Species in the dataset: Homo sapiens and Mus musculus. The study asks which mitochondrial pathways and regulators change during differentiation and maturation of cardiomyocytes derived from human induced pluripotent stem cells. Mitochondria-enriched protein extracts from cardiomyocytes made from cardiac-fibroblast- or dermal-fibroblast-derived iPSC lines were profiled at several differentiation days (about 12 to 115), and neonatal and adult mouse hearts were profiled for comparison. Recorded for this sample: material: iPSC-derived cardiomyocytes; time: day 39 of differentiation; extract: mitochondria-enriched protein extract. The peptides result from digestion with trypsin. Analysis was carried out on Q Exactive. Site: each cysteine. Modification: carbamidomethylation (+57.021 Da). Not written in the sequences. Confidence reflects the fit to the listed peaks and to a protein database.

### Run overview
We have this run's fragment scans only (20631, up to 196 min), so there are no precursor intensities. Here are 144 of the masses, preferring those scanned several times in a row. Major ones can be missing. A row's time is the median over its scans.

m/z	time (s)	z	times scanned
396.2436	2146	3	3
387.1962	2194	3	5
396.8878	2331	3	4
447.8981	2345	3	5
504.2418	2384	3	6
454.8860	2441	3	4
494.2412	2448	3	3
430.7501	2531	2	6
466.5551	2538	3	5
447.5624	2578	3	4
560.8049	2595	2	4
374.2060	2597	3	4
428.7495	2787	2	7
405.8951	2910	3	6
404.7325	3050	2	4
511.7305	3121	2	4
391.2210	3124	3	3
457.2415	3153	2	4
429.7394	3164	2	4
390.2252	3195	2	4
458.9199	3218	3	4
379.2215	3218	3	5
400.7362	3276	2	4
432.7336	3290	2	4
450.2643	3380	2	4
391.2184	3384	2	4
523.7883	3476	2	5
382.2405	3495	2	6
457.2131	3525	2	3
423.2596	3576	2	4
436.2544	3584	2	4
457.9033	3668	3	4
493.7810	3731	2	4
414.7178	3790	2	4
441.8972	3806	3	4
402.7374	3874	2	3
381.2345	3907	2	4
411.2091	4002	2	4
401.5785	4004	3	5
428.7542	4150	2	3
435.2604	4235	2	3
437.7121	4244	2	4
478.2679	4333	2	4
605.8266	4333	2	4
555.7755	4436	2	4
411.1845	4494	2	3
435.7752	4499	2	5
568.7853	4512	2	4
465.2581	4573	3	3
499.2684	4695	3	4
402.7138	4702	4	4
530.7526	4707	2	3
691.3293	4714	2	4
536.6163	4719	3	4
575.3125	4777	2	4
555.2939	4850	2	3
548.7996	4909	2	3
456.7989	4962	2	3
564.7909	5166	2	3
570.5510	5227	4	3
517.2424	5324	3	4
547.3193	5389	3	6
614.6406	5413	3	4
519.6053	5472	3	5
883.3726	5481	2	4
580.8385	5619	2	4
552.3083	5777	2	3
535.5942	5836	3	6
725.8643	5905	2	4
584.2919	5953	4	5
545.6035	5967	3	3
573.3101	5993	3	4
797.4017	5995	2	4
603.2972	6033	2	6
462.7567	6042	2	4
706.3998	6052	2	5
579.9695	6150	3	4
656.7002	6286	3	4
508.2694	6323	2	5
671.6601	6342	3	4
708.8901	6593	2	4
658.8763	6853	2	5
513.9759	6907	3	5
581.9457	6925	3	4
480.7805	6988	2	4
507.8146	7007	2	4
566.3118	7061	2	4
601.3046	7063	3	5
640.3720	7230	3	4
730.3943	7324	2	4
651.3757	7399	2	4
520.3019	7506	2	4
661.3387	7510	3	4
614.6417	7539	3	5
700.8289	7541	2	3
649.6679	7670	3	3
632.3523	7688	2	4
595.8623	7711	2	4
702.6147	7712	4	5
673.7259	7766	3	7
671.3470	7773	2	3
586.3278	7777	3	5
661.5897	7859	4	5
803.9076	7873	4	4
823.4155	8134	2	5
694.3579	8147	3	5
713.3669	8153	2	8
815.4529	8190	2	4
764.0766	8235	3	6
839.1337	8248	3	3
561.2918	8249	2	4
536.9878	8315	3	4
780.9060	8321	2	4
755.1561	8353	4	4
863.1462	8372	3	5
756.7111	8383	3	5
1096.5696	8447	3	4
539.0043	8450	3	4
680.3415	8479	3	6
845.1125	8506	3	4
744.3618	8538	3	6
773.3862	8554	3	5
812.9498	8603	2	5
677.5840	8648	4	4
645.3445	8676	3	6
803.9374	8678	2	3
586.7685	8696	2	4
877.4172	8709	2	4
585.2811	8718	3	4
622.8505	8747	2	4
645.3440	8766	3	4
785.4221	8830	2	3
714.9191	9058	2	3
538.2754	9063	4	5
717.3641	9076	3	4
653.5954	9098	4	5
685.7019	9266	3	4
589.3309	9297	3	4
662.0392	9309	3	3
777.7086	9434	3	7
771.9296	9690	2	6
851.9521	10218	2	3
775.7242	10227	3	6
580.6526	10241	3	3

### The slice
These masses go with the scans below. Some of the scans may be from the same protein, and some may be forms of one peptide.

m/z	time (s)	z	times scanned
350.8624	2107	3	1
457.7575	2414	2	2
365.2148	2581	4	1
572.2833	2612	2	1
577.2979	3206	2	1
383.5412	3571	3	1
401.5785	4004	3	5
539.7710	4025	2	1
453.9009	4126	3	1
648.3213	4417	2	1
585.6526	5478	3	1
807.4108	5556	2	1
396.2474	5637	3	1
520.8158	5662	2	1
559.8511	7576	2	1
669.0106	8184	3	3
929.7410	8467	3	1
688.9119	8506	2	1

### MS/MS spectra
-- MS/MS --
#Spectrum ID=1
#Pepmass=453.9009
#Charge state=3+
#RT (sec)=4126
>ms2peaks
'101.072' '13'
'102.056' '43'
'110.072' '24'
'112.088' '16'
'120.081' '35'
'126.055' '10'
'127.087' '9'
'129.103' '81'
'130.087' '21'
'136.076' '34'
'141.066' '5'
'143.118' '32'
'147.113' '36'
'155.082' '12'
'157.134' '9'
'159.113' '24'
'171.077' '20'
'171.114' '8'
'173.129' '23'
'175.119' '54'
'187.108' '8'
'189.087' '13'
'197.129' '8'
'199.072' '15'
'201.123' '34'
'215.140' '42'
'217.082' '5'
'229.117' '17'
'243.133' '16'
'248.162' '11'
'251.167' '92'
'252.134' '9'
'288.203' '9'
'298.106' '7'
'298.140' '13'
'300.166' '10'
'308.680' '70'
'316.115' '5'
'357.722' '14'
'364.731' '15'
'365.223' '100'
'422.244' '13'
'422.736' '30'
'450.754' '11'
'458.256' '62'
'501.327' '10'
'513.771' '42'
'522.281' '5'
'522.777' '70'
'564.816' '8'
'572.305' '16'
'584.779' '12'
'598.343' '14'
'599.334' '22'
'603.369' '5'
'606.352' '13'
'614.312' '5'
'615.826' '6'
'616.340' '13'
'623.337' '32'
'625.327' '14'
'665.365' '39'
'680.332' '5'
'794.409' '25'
Best candidate: TEREDILGGDVR, 0.55; DTSGVGDRGPKGIT, 0.15
More than one peptide fits the precursor and some of the fragments.
Source protein: Xin actin-binding repeat-containing protein 2 (Xirp2, Q4U4S6, Mus musculus), if the peptide is right
Assigned peaks (first sequence):
  102.056 imm E
  112.088 imm R-NH3
  175.119 y1
  243.133 y5-H2O^2
  252.134 y5^2
  300.166 y6-NH3^2
  308.680 y6^2
  365.223 y7^2
  422.736 y8^2
  584.779 b11-NH3^2
  598.343 y6-H2O
  616.340 y6

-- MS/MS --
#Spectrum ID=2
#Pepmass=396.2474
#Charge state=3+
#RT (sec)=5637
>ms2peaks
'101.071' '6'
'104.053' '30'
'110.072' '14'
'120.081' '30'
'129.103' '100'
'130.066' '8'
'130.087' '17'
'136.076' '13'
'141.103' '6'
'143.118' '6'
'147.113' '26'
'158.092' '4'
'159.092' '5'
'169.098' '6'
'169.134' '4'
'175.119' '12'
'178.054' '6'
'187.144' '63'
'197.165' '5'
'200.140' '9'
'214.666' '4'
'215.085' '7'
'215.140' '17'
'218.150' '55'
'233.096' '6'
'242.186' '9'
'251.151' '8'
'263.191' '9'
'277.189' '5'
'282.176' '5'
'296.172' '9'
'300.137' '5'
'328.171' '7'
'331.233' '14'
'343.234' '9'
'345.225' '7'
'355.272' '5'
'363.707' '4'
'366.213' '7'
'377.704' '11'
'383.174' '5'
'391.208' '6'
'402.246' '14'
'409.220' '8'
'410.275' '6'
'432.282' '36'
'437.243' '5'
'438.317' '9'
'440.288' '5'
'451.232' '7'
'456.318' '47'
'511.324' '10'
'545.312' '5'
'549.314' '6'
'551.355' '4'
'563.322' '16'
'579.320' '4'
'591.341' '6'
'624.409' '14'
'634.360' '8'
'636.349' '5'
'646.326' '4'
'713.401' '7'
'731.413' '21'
Best candidate: TLKIPAMTIAK, 0.99
Source protein: 60 kDa heat shock protein, mitochondrial (HSPD1, P10809)
Assigned peaks:
  104.053 imm M
  129.103 y1-H2O
  130.087 y1-NH3
  141.103 internal-PA-CO
  147.113 y1
  169.098 internal-PA
  187.144 a2
  200.140 y2-H2O
  215.085 internal-MT-H2O
  215.140 b2
  218.150 y2
  233.096 internal-MT
  242.186 internal-LK
  277.189 b5^2
  300.137 internal-PAM
  331.233 y3
  343.234 b3
  355.272 internal-LKI
  366.213 y7^2
  410.275 internal-KIPA
  432.282 y4
  456.318 b4
  545.312 y5-H2O
  563.322 y5
  624.409 b6
  634.360 y6
  713.401 y7-H2O
  731.413 y7

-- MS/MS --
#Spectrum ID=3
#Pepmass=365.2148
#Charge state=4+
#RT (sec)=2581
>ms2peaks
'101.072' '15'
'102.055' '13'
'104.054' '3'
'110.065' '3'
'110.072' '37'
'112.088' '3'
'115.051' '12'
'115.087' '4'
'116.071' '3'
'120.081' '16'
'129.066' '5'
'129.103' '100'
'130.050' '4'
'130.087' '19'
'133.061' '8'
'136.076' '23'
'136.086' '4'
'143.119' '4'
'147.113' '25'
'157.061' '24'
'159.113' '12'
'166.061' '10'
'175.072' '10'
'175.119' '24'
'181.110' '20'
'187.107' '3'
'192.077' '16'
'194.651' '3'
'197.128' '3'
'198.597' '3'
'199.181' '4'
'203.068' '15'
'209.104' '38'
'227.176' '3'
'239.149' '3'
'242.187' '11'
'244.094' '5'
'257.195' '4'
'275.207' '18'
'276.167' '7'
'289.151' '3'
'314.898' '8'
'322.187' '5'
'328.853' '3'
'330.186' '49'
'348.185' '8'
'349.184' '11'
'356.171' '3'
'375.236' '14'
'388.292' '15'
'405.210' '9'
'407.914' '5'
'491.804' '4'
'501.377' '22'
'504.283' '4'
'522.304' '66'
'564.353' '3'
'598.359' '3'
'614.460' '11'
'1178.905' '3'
Best candidate: SDQKQEQLLLKK, 0.99
Source protein: Signal transducer and activator of transcription 1-alpha/beta (STAT1, P42224)
Assigned peaks:
  101.072 imm Q
  102.055 imm E
  129.103 y1-H2O
  130.087 y1-NH3
  147.113 y1
  175.072 a2
  194.651 y3^2
  203.068 b2
  257.195 y2-H2O
  275.207 y2
  388.292 y3
  491.804 y8-NH3^2
  501.377 y4
  564.353 y9^2
  614.460 y5

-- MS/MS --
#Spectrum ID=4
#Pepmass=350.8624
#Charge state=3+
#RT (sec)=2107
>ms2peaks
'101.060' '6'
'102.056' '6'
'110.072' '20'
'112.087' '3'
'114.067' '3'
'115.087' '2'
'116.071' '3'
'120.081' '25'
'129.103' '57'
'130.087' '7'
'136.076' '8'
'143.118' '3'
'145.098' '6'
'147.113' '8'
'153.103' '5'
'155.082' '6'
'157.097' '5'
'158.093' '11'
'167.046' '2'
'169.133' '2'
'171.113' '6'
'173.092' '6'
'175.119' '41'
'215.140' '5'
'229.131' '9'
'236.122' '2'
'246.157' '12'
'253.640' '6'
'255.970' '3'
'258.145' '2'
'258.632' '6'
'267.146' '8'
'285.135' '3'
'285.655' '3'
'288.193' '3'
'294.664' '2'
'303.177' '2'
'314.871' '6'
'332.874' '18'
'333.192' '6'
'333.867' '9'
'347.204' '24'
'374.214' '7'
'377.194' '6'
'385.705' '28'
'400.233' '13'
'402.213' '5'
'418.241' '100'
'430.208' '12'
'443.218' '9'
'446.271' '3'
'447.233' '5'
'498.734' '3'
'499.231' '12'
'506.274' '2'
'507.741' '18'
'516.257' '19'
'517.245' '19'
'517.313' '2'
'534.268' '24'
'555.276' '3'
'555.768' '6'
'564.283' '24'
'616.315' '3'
Best candidate: KGFNSVATAR, 0.99
Source protein: Epoxide hydrolase 1 (EPHX1, P07099)
Assigned peaks:
  112.087 imm R-NH3
  120.081 imm F
  143.118 internal-VA-CO
  145.098 internal-AT-CO
  155.082 internal-AT-H2O
  158.093 y1-NH3
  171.113 internal-VA
  173.092 internal-AT
  175.119 y1
  229.131 y2-NH3
  246.157 y2
  258.145 internal-SVA
  258.632 b5-H2O^2
  333.192 b3
  347.204 y3
  400.233 y4-H2O
  418.241 y4
  430.208 b4-NH3
  447.233 b4
  506.274 a5
  516.257 b5-H2O
  517.245 b5-NH3
  517.313 y5
  534.268 b5
  616.315 b6-NH3

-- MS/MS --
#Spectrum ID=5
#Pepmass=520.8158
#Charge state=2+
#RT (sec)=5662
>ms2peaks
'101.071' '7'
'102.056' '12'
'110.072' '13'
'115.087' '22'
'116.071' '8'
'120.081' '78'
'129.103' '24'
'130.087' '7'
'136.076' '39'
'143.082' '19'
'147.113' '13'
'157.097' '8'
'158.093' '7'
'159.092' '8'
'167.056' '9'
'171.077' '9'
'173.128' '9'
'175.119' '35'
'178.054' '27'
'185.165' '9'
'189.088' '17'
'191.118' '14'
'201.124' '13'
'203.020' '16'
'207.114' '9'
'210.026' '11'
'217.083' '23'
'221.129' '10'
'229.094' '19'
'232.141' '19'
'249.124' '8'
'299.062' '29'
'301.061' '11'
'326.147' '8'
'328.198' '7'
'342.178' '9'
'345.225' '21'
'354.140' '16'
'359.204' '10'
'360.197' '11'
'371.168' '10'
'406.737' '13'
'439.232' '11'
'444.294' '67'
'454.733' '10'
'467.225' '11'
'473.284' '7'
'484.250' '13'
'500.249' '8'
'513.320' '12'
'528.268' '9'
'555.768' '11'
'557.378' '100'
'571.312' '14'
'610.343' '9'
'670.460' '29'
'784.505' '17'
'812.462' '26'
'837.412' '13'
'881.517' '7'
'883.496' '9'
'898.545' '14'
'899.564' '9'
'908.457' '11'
Best candidate: AANNLIVLGR, 0.99
Source protein: Protein unc-45 homolog B (UNC45B, Q8IWX7)
Assigned peaks:
  115.087 a2
  143.082 b2
  158.093 y1-NH3
  175.119 y1
  232.141 y2
  328.198 y3-NH3
  342.178 internal-NNL
  345.225 y3
  354.140 b4-NH3
  371.168 b4
  444.294 y4
  467.225 b5-NH3
  484.250 b5
  557.378 y5
  670.460 y6
  784.505 y7
  881.517 y8-NH3
  898.545 y8

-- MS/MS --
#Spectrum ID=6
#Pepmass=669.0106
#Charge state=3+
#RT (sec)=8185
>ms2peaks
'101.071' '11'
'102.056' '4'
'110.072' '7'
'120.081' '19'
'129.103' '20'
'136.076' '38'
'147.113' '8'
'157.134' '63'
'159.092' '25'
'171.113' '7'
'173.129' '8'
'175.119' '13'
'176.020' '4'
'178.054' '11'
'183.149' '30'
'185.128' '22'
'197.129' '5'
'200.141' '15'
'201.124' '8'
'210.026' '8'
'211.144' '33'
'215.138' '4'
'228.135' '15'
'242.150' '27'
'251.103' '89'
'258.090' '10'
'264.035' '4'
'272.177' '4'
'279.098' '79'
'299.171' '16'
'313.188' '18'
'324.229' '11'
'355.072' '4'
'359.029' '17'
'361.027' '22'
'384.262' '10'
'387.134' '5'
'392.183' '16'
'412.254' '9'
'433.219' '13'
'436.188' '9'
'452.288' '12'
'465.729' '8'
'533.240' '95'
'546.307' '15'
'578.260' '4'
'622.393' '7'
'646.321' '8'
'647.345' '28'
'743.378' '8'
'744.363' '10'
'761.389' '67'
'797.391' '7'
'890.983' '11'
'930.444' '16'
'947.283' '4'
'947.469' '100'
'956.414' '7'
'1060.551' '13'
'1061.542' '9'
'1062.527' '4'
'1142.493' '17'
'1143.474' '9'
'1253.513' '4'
Best candidate: AIGAVPLIQGEYM[+15.9949]IPCEK, 0.99
Source protein: Cathepsin D (CTSD, P07339)
Assigned peaks:
  101.071 imm Q
  102.056 imm E
  129.103 y1-H2O
  136.076 imm Y
  147.113 y1
  157.134 a2
  185.128 b2
  228.135 internal-GAV
  242.150 b3
  299.171 internal-IQG
  313.188 b4
  324.229 internal-PLI
  384.262 a5
  387.134 internal-PCE
  412.254 b5
  436.188 y3
  452.288 internal-PLIQ
  533.240 y4
  622.393 b7
  646.321 y5
  797.391 y13^2
  956.414 y7
  1142.493 y9
  1253.513 y10-NH3

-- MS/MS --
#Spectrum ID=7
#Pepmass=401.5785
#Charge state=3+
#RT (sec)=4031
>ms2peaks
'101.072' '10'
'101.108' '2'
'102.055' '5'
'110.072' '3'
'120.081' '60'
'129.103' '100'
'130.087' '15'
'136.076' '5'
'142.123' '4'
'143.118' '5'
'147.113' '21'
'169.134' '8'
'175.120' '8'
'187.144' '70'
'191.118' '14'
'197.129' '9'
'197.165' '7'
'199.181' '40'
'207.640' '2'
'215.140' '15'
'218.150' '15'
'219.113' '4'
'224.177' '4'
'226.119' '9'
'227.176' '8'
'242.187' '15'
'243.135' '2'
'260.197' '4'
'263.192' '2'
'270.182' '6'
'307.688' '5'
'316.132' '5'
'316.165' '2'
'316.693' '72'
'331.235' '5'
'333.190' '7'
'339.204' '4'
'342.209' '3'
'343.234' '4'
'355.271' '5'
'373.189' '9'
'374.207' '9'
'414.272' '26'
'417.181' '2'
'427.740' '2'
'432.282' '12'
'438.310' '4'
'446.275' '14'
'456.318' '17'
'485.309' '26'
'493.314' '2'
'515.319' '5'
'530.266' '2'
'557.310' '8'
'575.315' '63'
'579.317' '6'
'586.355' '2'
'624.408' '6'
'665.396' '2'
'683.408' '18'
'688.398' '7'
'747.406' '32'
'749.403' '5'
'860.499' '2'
Relative to scan 2, the neutral mass is about 15.99 Da heavier. Shared peaks include scan 2's b2, b3, b4, b6, y1, y2, y3 and y4. Shifted by that mass, divided by the ion's charge: that scan's y5 to 579.317, y7 to 747.406, y7^2 to 374.207.
Best candidate: TLKIPAM[+15.9949]TIAK, 0.99
Source protein: 60 kDa heat shock protein, mitochondrial (HSPD1, P10809)
Assigned peaks:
  101.108 imm K
  129.103 y1-H2O
  130.087 y1-NH3
  147.113 y1
  187.144 a2
  197.129 b2-H2O
  207.640 y4-H2O^2
  215.140 b2
  218.150 y2
  316.132 internal-PAM[+15.9949]
  331.235 y3
  342.209 y7-CH4SO^2
  343.234 b3
  355.271 internal-LKI
  374.207 y7^2
  414.272 y4-H2O
  417.181 internal-PAM[+15.9949]T
  427.740 b8-H2O^2
  432.282 y4
  438.310 b4-H2O
  456.318 b4
  515.319 y5-CH4SO
  530.266 internal-PAM[+15.9949]TI
  579.317 y5
  586.355 y6-CH4SO
  624.408 b6
  683.408 y7-CH4SO
  747.406 y7
  860.499 y8

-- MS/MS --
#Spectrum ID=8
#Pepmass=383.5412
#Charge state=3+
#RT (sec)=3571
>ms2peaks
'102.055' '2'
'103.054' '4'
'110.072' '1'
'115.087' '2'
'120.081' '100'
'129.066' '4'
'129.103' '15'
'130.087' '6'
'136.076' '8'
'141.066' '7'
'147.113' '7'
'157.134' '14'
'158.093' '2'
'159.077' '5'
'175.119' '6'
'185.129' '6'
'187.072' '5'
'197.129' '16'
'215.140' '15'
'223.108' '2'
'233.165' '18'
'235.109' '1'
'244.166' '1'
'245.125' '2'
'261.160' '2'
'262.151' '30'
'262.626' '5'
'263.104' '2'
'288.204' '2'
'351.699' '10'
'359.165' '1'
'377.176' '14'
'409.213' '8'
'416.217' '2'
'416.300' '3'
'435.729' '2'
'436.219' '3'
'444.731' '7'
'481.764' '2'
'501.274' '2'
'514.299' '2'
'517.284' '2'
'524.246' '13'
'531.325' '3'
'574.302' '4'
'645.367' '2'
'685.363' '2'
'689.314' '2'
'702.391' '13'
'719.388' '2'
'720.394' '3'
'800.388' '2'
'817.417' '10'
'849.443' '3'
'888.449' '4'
Best candidate: FLADGNDRLK, 0.99
Source protein: Protein unc-45 homolog B (UNC45B, Q8IWX7)
Assigned peaks:
  120.081 imm F
  129.103 y1-H2O
  130.087 y1-NH3
  147.113 y1
  157.134 internal-LA-CO
  159.077 internal-AD-CO
  185.129 internal-LA
  187.072 internal-AD
  233.165 a2
  261.160 b2
  351.699 y6^2
  409.213 y7^2
  416.300 y3
  435.729 y8-H2O^2
  436.219 y8-NH3^2
  444.731 y8^2
  501.274 y9^2
  514.299 y4-NH3
  531.325 y4
  645.367 y5
  685.363 y6-NH3
  702.391 y6
  800.388 y7-NH3
  817.417 y7
  888.449 y8

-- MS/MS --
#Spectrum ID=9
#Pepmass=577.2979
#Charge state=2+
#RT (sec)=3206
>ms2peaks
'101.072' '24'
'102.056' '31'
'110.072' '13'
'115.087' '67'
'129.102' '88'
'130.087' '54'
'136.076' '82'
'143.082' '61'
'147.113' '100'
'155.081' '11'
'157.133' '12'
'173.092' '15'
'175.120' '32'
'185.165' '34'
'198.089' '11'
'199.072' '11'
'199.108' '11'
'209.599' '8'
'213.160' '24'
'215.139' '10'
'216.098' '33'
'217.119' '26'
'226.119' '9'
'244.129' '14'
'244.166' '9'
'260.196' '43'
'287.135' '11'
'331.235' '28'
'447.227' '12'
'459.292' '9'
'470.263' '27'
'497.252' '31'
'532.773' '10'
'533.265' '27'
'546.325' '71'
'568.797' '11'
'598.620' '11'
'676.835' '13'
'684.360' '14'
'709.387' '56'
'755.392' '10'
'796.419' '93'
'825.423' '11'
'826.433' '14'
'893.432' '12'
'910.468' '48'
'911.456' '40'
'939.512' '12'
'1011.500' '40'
Best candidate: AATNSYSQALK, 0.99
Source protein: Protein unc-45 homolog B (UNC45B, Q8IWX7)
Assigned peaks:
  101.072 imm Q
  115.087 a2
  129.102 y1-H2O
  130.087 y1-NH3
  136.076 imm Y
  143.082 b2
  147.113 y1
  155.081 internal-AT-H2O
  173.092 internal-AT
  198.089 internal-TN-H2O
  216.098 internal-TN
  226.119 b3-H2O
  244.129 b3
  260.196 y2
  287.135 internal-ATN
  331.235 y3
  447.227 y8-NH3^2
  459.292 y4
  497.252 y9-H2O^2
  532.773 y10-H2O^2
  533.265 y10-NH3^2
  546.325 y5
  709.387 y6
  796.419 y7
  893.432 y8-NH3
  910.468 y8
  1011.500 y9

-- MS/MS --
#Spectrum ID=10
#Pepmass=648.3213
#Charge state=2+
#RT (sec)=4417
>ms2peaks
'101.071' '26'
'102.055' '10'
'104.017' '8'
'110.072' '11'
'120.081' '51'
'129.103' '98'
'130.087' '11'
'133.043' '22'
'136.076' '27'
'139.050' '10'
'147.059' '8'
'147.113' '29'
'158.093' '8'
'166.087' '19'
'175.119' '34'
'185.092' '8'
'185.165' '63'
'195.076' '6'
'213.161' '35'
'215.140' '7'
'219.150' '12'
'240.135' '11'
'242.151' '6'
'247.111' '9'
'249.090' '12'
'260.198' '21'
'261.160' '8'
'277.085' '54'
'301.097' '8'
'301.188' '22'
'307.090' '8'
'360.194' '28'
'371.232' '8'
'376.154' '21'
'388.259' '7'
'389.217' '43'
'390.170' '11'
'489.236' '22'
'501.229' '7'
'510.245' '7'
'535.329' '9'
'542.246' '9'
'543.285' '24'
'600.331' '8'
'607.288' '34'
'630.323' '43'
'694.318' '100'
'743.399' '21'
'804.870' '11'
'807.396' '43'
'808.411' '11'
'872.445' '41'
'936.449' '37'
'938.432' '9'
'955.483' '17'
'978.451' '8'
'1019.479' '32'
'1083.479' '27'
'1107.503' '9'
Best candidate: LVM[+15.9949]ELSGEM[+15.9949]VR, 0.99
Source protein: NADH dehydrogenase [ubiquinone] iron-sulfur protein 2, mitochondrial (NDUFS2, O75306)
Assigned peaks:
  102.055 imm E
  158.093 y1-NH3
  175.119 y1
  185.165 a2
  213.161 b2
  360.194 b3
  376.154 internal-VM[+15.9949]E
  390.170 internal-M[+15.9949]EL
  489.236 b4
  510.245 y9-CH4SO^2
  542.246 y9^2
  543.285 y5-CH4SO
  607.288 y5
  630.323 y6-CH4SO
  694.318 y6
  743.399 y7-CH4SO
  807.396 y7
  872.445 y8-CH4SO
  936.449 y8
  1019.479 y9-CH4SO
  1083.479 y9

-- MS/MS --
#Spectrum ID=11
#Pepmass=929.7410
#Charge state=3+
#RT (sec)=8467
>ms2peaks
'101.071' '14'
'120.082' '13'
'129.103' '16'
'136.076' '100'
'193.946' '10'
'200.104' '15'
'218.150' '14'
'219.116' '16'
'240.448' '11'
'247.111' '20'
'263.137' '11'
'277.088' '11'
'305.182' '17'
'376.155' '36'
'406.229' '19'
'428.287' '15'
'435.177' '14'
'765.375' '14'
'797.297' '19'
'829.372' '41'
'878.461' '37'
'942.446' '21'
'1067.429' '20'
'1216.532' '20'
Best candidate: M[+15.9949]VEYEEAQAYADDNSLLFM[+15.9949]ETSAK, 0.90
Source protein: Ras-related protein Rab-5B (RAB5B, P61020)
Assigned peaks:
  101.071 imm Q
  120.082 imm F
  129.103 y1-H2O
  136.076 imm Y
  200.104 internal-AQ
  218.150 y2
  219.116 a2
  247.111 b2
  305.182 y3
  376.155 b3
  406.229 y4
  765.375 y7-CH4SO
  797.297 b6
  829.372 y7
  878.461 y8-CH4SO
  942.446 y8
  1067.429 b9

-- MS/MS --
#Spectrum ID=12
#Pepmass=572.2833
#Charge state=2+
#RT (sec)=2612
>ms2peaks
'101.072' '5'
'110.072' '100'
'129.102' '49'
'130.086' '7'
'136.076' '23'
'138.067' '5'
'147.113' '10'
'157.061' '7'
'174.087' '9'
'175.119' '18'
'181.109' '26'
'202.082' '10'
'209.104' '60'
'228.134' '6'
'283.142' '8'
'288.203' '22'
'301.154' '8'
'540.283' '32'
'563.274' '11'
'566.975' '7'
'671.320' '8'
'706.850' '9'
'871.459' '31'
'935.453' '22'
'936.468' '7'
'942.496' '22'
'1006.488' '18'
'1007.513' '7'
Best candidate: HASNM[+15.9949]LGELR, 0.90
Source protein: Vacuolar protein sorting-associated protein 35 (VPS35, Q96QK1)
Assigned peaks:
  110.072 imm H
  174.087 internal-SN-CO
  175.119 y1
  181.109 a2
  202.082 internal-SN
  209.104 b2
  288.203 y2
  540.283 precursor-CH4SO^2
  563.274 precursor-H2O^2
  871.459 y8-CH4SO
  935.453 y8
  942.496 y9-CH4SO
  1006.488 y9

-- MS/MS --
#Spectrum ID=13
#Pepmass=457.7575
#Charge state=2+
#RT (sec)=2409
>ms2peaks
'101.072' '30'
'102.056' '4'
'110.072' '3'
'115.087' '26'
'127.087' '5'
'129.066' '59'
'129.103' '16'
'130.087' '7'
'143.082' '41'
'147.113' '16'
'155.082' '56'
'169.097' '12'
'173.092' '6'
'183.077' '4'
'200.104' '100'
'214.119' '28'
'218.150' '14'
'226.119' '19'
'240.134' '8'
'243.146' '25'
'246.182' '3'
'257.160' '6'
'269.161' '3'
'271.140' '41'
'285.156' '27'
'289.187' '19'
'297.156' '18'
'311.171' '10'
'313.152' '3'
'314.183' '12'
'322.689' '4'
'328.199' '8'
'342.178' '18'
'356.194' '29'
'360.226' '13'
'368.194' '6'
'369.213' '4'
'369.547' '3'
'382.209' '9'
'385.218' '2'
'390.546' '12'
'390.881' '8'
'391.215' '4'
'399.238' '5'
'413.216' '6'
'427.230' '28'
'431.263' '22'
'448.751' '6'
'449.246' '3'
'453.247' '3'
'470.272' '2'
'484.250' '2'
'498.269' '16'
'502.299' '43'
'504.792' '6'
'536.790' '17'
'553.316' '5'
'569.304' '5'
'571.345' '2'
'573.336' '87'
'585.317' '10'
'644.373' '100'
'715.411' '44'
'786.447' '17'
Best candidate: AAAGAVGLER, 0.85
Source protein: SAM pointed domain-containing Ets transcription factor (SPDEF, O95238)
Assigned peaks:
  102.056 imm E
  115.087 a2
  143.082 b2
  200.104 internal-AAG
  214.119 b3
  243.146 a4
  271.140 b4
  285.156 internal-GAVG
  314.183 a5
  322.689 y6^2
  342.178 b5
  399.238 y3-H2O
  448.751 precursor-H2O^2
  449.246 precursor-NH3^2
  470.272 a7
  498.269 b7
  573.336 y5
  644.373 y6

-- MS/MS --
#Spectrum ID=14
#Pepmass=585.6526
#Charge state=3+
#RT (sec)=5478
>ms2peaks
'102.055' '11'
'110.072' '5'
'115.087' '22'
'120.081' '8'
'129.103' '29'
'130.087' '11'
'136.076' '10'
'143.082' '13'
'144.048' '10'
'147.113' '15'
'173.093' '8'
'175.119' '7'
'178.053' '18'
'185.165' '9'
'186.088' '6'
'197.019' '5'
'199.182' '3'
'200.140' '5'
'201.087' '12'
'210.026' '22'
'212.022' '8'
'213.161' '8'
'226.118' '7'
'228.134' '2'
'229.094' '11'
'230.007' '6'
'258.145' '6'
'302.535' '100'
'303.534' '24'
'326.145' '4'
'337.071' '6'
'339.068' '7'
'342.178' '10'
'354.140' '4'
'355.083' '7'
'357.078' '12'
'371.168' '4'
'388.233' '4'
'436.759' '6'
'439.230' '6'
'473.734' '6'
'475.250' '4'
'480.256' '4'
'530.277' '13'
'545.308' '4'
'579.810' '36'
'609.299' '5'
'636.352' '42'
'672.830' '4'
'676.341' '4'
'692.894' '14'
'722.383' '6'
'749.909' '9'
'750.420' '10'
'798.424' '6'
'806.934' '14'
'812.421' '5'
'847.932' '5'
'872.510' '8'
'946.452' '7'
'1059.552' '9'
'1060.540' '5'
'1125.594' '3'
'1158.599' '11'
Compared with scan 5, the neutral mass is about 714.32 Da heavier. The peaks in common include scan 5's b2 and b4. Moved by the same mass: that scan's y2 to 946.452 (y9 here), y3 to 1059.552 (y10 here), y4 to 1158.599 (y11 here).
Best candidate: AANNLIVLGREEAGAEK, 0.99
Source protein: Protein unc-45 homolog B (UNC45B, Q8IWX7)
Assigned peaks:
  102.055 imm E
  115.087 a2
  129.103 y1-H2O
  130.087 y1-NH3
  143.082 b2
  147.113 y1
  258.145 y2-H2O
  342.178 internal-NNL
  354.140 b4-NH3
  371.168 b4
  473.734 y9^2
  475.250 y5
  530.277 y10^2
  579.810 y11^2
  636.352 y12^2
  692.894 y13^2
  749.909 y14^2
  798.424 y15-NH3^2
  806.934 y15^2
  946.452 y9
  1059.552 y10
  1158.599 y11

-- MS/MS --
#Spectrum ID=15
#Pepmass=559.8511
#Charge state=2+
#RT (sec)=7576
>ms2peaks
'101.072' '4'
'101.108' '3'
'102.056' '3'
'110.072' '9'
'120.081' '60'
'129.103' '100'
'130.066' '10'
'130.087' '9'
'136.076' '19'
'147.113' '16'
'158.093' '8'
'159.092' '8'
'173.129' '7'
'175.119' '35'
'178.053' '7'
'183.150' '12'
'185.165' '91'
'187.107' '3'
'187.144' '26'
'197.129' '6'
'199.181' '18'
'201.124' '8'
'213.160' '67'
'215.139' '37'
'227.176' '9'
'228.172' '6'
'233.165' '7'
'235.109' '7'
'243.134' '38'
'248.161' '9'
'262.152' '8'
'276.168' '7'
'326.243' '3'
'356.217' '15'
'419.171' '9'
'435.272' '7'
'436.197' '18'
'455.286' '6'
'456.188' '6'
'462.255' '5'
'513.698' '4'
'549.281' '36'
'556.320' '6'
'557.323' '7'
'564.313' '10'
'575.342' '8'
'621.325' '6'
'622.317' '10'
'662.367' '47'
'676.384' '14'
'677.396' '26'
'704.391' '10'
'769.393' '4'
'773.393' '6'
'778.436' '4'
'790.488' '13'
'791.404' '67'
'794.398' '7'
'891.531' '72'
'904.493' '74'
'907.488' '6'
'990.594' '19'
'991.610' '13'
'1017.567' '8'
Best candidate: KVTILELFR, 0.99
Source protein: Solute carrier family 2, facilitated glucose transporter member 1 (SLC2A1, P11166)
Assigned peaks:
  101.108 a1
  102.056 imm E
  120.081 imm F
  158.093 y1-NH3
  175.119 y1
  228.172 b2
  356.217 internal-ILE
  435.272 y3
  564.313 y4
  677.396 y5
  790.488 y6
  891.531 y7
  990.594 y8

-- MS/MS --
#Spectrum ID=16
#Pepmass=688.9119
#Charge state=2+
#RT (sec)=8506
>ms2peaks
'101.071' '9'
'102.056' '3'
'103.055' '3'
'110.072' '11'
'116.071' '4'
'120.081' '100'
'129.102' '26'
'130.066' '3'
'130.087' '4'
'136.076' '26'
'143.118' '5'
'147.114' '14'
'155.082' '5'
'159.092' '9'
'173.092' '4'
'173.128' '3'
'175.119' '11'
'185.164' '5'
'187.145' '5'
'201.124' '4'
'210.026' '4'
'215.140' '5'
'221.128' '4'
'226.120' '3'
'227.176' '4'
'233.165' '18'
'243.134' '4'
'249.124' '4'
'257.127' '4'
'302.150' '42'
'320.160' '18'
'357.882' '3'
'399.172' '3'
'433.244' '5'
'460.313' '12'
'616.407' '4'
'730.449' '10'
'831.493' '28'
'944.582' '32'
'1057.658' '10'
Best candidate: ATFIITNGVSLLK, 0.99
Source protein: Protein unc-45 homolog B (UNC45B, Q8IWX7)
Assigned peaks:
  120.081 imm F
  129.102 y1-H2O
  130.087 y1-NH3
  147.114 y1
  155.082 b2-H2O
  173.092 b2
  173.128 internal-SL-CO
  187.145 internal-IT-CO
  201.124 internal-SL
  215.140 internal-IT
  221.128 internal-TF-CO
  227.176 internal-II
  249.124 internal-TF
  302.150 b3-H2O
  320.160 b3
  433.244 b4
  460.313 y4
  616.407 y6
  730.449 y7
  831.493 y8
  944.582 y9
  1057.658 y10

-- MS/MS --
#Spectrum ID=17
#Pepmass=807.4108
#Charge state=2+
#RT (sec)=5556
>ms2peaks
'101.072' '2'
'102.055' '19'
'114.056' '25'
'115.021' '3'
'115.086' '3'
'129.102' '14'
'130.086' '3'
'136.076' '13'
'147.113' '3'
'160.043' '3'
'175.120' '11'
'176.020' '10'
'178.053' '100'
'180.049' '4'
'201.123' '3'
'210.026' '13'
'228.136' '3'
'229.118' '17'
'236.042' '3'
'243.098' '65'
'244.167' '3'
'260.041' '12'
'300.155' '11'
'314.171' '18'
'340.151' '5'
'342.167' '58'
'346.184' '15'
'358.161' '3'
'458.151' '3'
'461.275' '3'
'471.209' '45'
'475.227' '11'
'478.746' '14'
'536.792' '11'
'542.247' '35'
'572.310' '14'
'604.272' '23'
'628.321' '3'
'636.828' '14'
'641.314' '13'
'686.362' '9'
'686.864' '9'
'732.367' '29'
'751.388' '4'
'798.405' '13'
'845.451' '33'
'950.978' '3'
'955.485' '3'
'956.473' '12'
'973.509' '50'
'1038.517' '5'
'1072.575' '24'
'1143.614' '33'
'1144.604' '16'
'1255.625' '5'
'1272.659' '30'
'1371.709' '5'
Best candidate: [+42.0106]-AEVEAVQLKEEGNR, 0.99
Source protein: Protein unc-45 homolog B (UNC45B, Q8IWX7)
Assigned peaks:
  101.072 imm Q
  102.055 imm E
  114.056 b1
  175.120 y1
  201.123 internal-EV-CO
  228.136 internal-VQ
  229.118 internal-EV
  243.098 b2
  300.155 internal-VEA
  314.171 a3
  340.151 internal-EVE-H2O
  342.167 b3
  346.184 y3
  358.161 internal-EVE
  471.209 b4
  475.227 y4
  478.746 y8-NH3^2
  536.792 y9^2
  542.247 b5
  572.310 y10^2
  604.272 y5
  628.321 y11-NH3^2
  636.828 y11^2
  641.314 b6
  686.362 y12^2
  686.864 y12^2 13C
  732.367 y6
  798.405 precursor-H2O^2
  845.451 y7
  956.473 y8-NH3
  973.509 y8
  1072.575 y9
  1143.614 y10
  1255.625 y11-NH3
  1272.659 y11

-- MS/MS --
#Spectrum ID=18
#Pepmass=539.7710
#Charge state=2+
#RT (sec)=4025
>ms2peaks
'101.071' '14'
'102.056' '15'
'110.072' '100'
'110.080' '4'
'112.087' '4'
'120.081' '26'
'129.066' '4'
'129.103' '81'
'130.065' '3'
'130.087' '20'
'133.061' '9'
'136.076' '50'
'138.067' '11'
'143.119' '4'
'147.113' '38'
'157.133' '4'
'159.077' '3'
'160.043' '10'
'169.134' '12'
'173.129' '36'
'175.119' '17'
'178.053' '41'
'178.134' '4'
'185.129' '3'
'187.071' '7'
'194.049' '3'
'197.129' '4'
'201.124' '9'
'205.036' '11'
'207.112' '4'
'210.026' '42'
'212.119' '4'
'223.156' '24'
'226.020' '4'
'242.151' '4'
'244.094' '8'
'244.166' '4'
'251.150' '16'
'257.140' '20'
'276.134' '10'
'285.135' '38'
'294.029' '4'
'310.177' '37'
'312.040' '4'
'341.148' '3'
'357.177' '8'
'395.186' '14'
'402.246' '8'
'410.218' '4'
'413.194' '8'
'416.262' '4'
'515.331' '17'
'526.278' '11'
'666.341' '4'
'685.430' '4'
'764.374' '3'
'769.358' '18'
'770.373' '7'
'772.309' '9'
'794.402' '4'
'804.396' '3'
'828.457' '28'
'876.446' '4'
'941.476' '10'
Best candidate: HFQLQDYK, 0.99
Source protein: Protein unc-45 homolog B (UNC45B, Q8IWX7)
Assigned peaks:
  101.071 imm Q
  110.072 imm H
  120.081 imm F
  129.103 y1-H2O
  130.087 y1-NH3
  136.076 imm Y
  147.113 y1
  242.151 internal-QL
  244.094 internal-QD
  257.140 a2
  276.134 internal-FQ
  285.135 b2
  310.177 y2
  357.177 internal-LQD
  395.186 b3-H2O
  413.194 b3
  526.278 b4
  666.341 y5
  769.358 b6
  794.402 y6
  941.476 y7

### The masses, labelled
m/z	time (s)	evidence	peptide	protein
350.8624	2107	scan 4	KGFNSVATAR	EPHX1
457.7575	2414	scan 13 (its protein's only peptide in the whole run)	AAAGAVGLER	SPDEF (rests on one peptide)
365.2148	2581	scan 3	SDQKQEQLLLKK	STAT1
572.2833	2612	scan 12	HASNM[+15.9949]LGELR	VPS35
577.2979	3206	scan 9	AATNSYSQALK	UNC45B
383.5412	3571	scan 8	FLADGNDRLK	UNC45B
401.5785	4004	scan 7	TLKIPAM[+15.9949]TIAK	HSPD1
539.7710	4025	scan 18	HFQLQDYK	UNC45B
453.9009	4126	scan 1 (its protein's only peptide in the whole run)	TEREDILGGDVR (uncertain)	Xirp2, if the peptide is right (rests on one peptide)
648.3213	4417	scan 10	LVM[+15.9949]ELSGEM[+15.9949]VR	NDUFS2
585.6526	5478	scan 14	AANNLIVLGREEAGAEK	UNC45B
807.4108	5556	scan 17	[+42.0106]-AEVEAVQLKEEGNR	UNC45B
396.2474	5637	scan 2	TLKIPAMTIAK	HSPD1
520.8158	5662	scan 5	AANNLIVLGR	UNC45B
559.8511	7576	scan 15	KVTILELFR	SLC2A1
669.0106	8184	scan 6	AIGAVPLIQGEYM[+15.9949]IPCEK	CTSD
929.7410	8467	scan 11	M[+15.9949]VEYEEAQAYADDNSLLFM[+15.9949]ETSAK	RAB5B
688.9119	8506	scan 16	ATFIITNGVSLLK	UNC45B

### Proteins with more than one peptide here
- Scans 5, 8, 9, 14, 16, 17 and 18: 7 peptides of Protein unc-45 homolog B (UNC45B, Q8IWX7). These scans cover residues 2-34, 158-174, 455-467 and 798-807 of its 931 residues.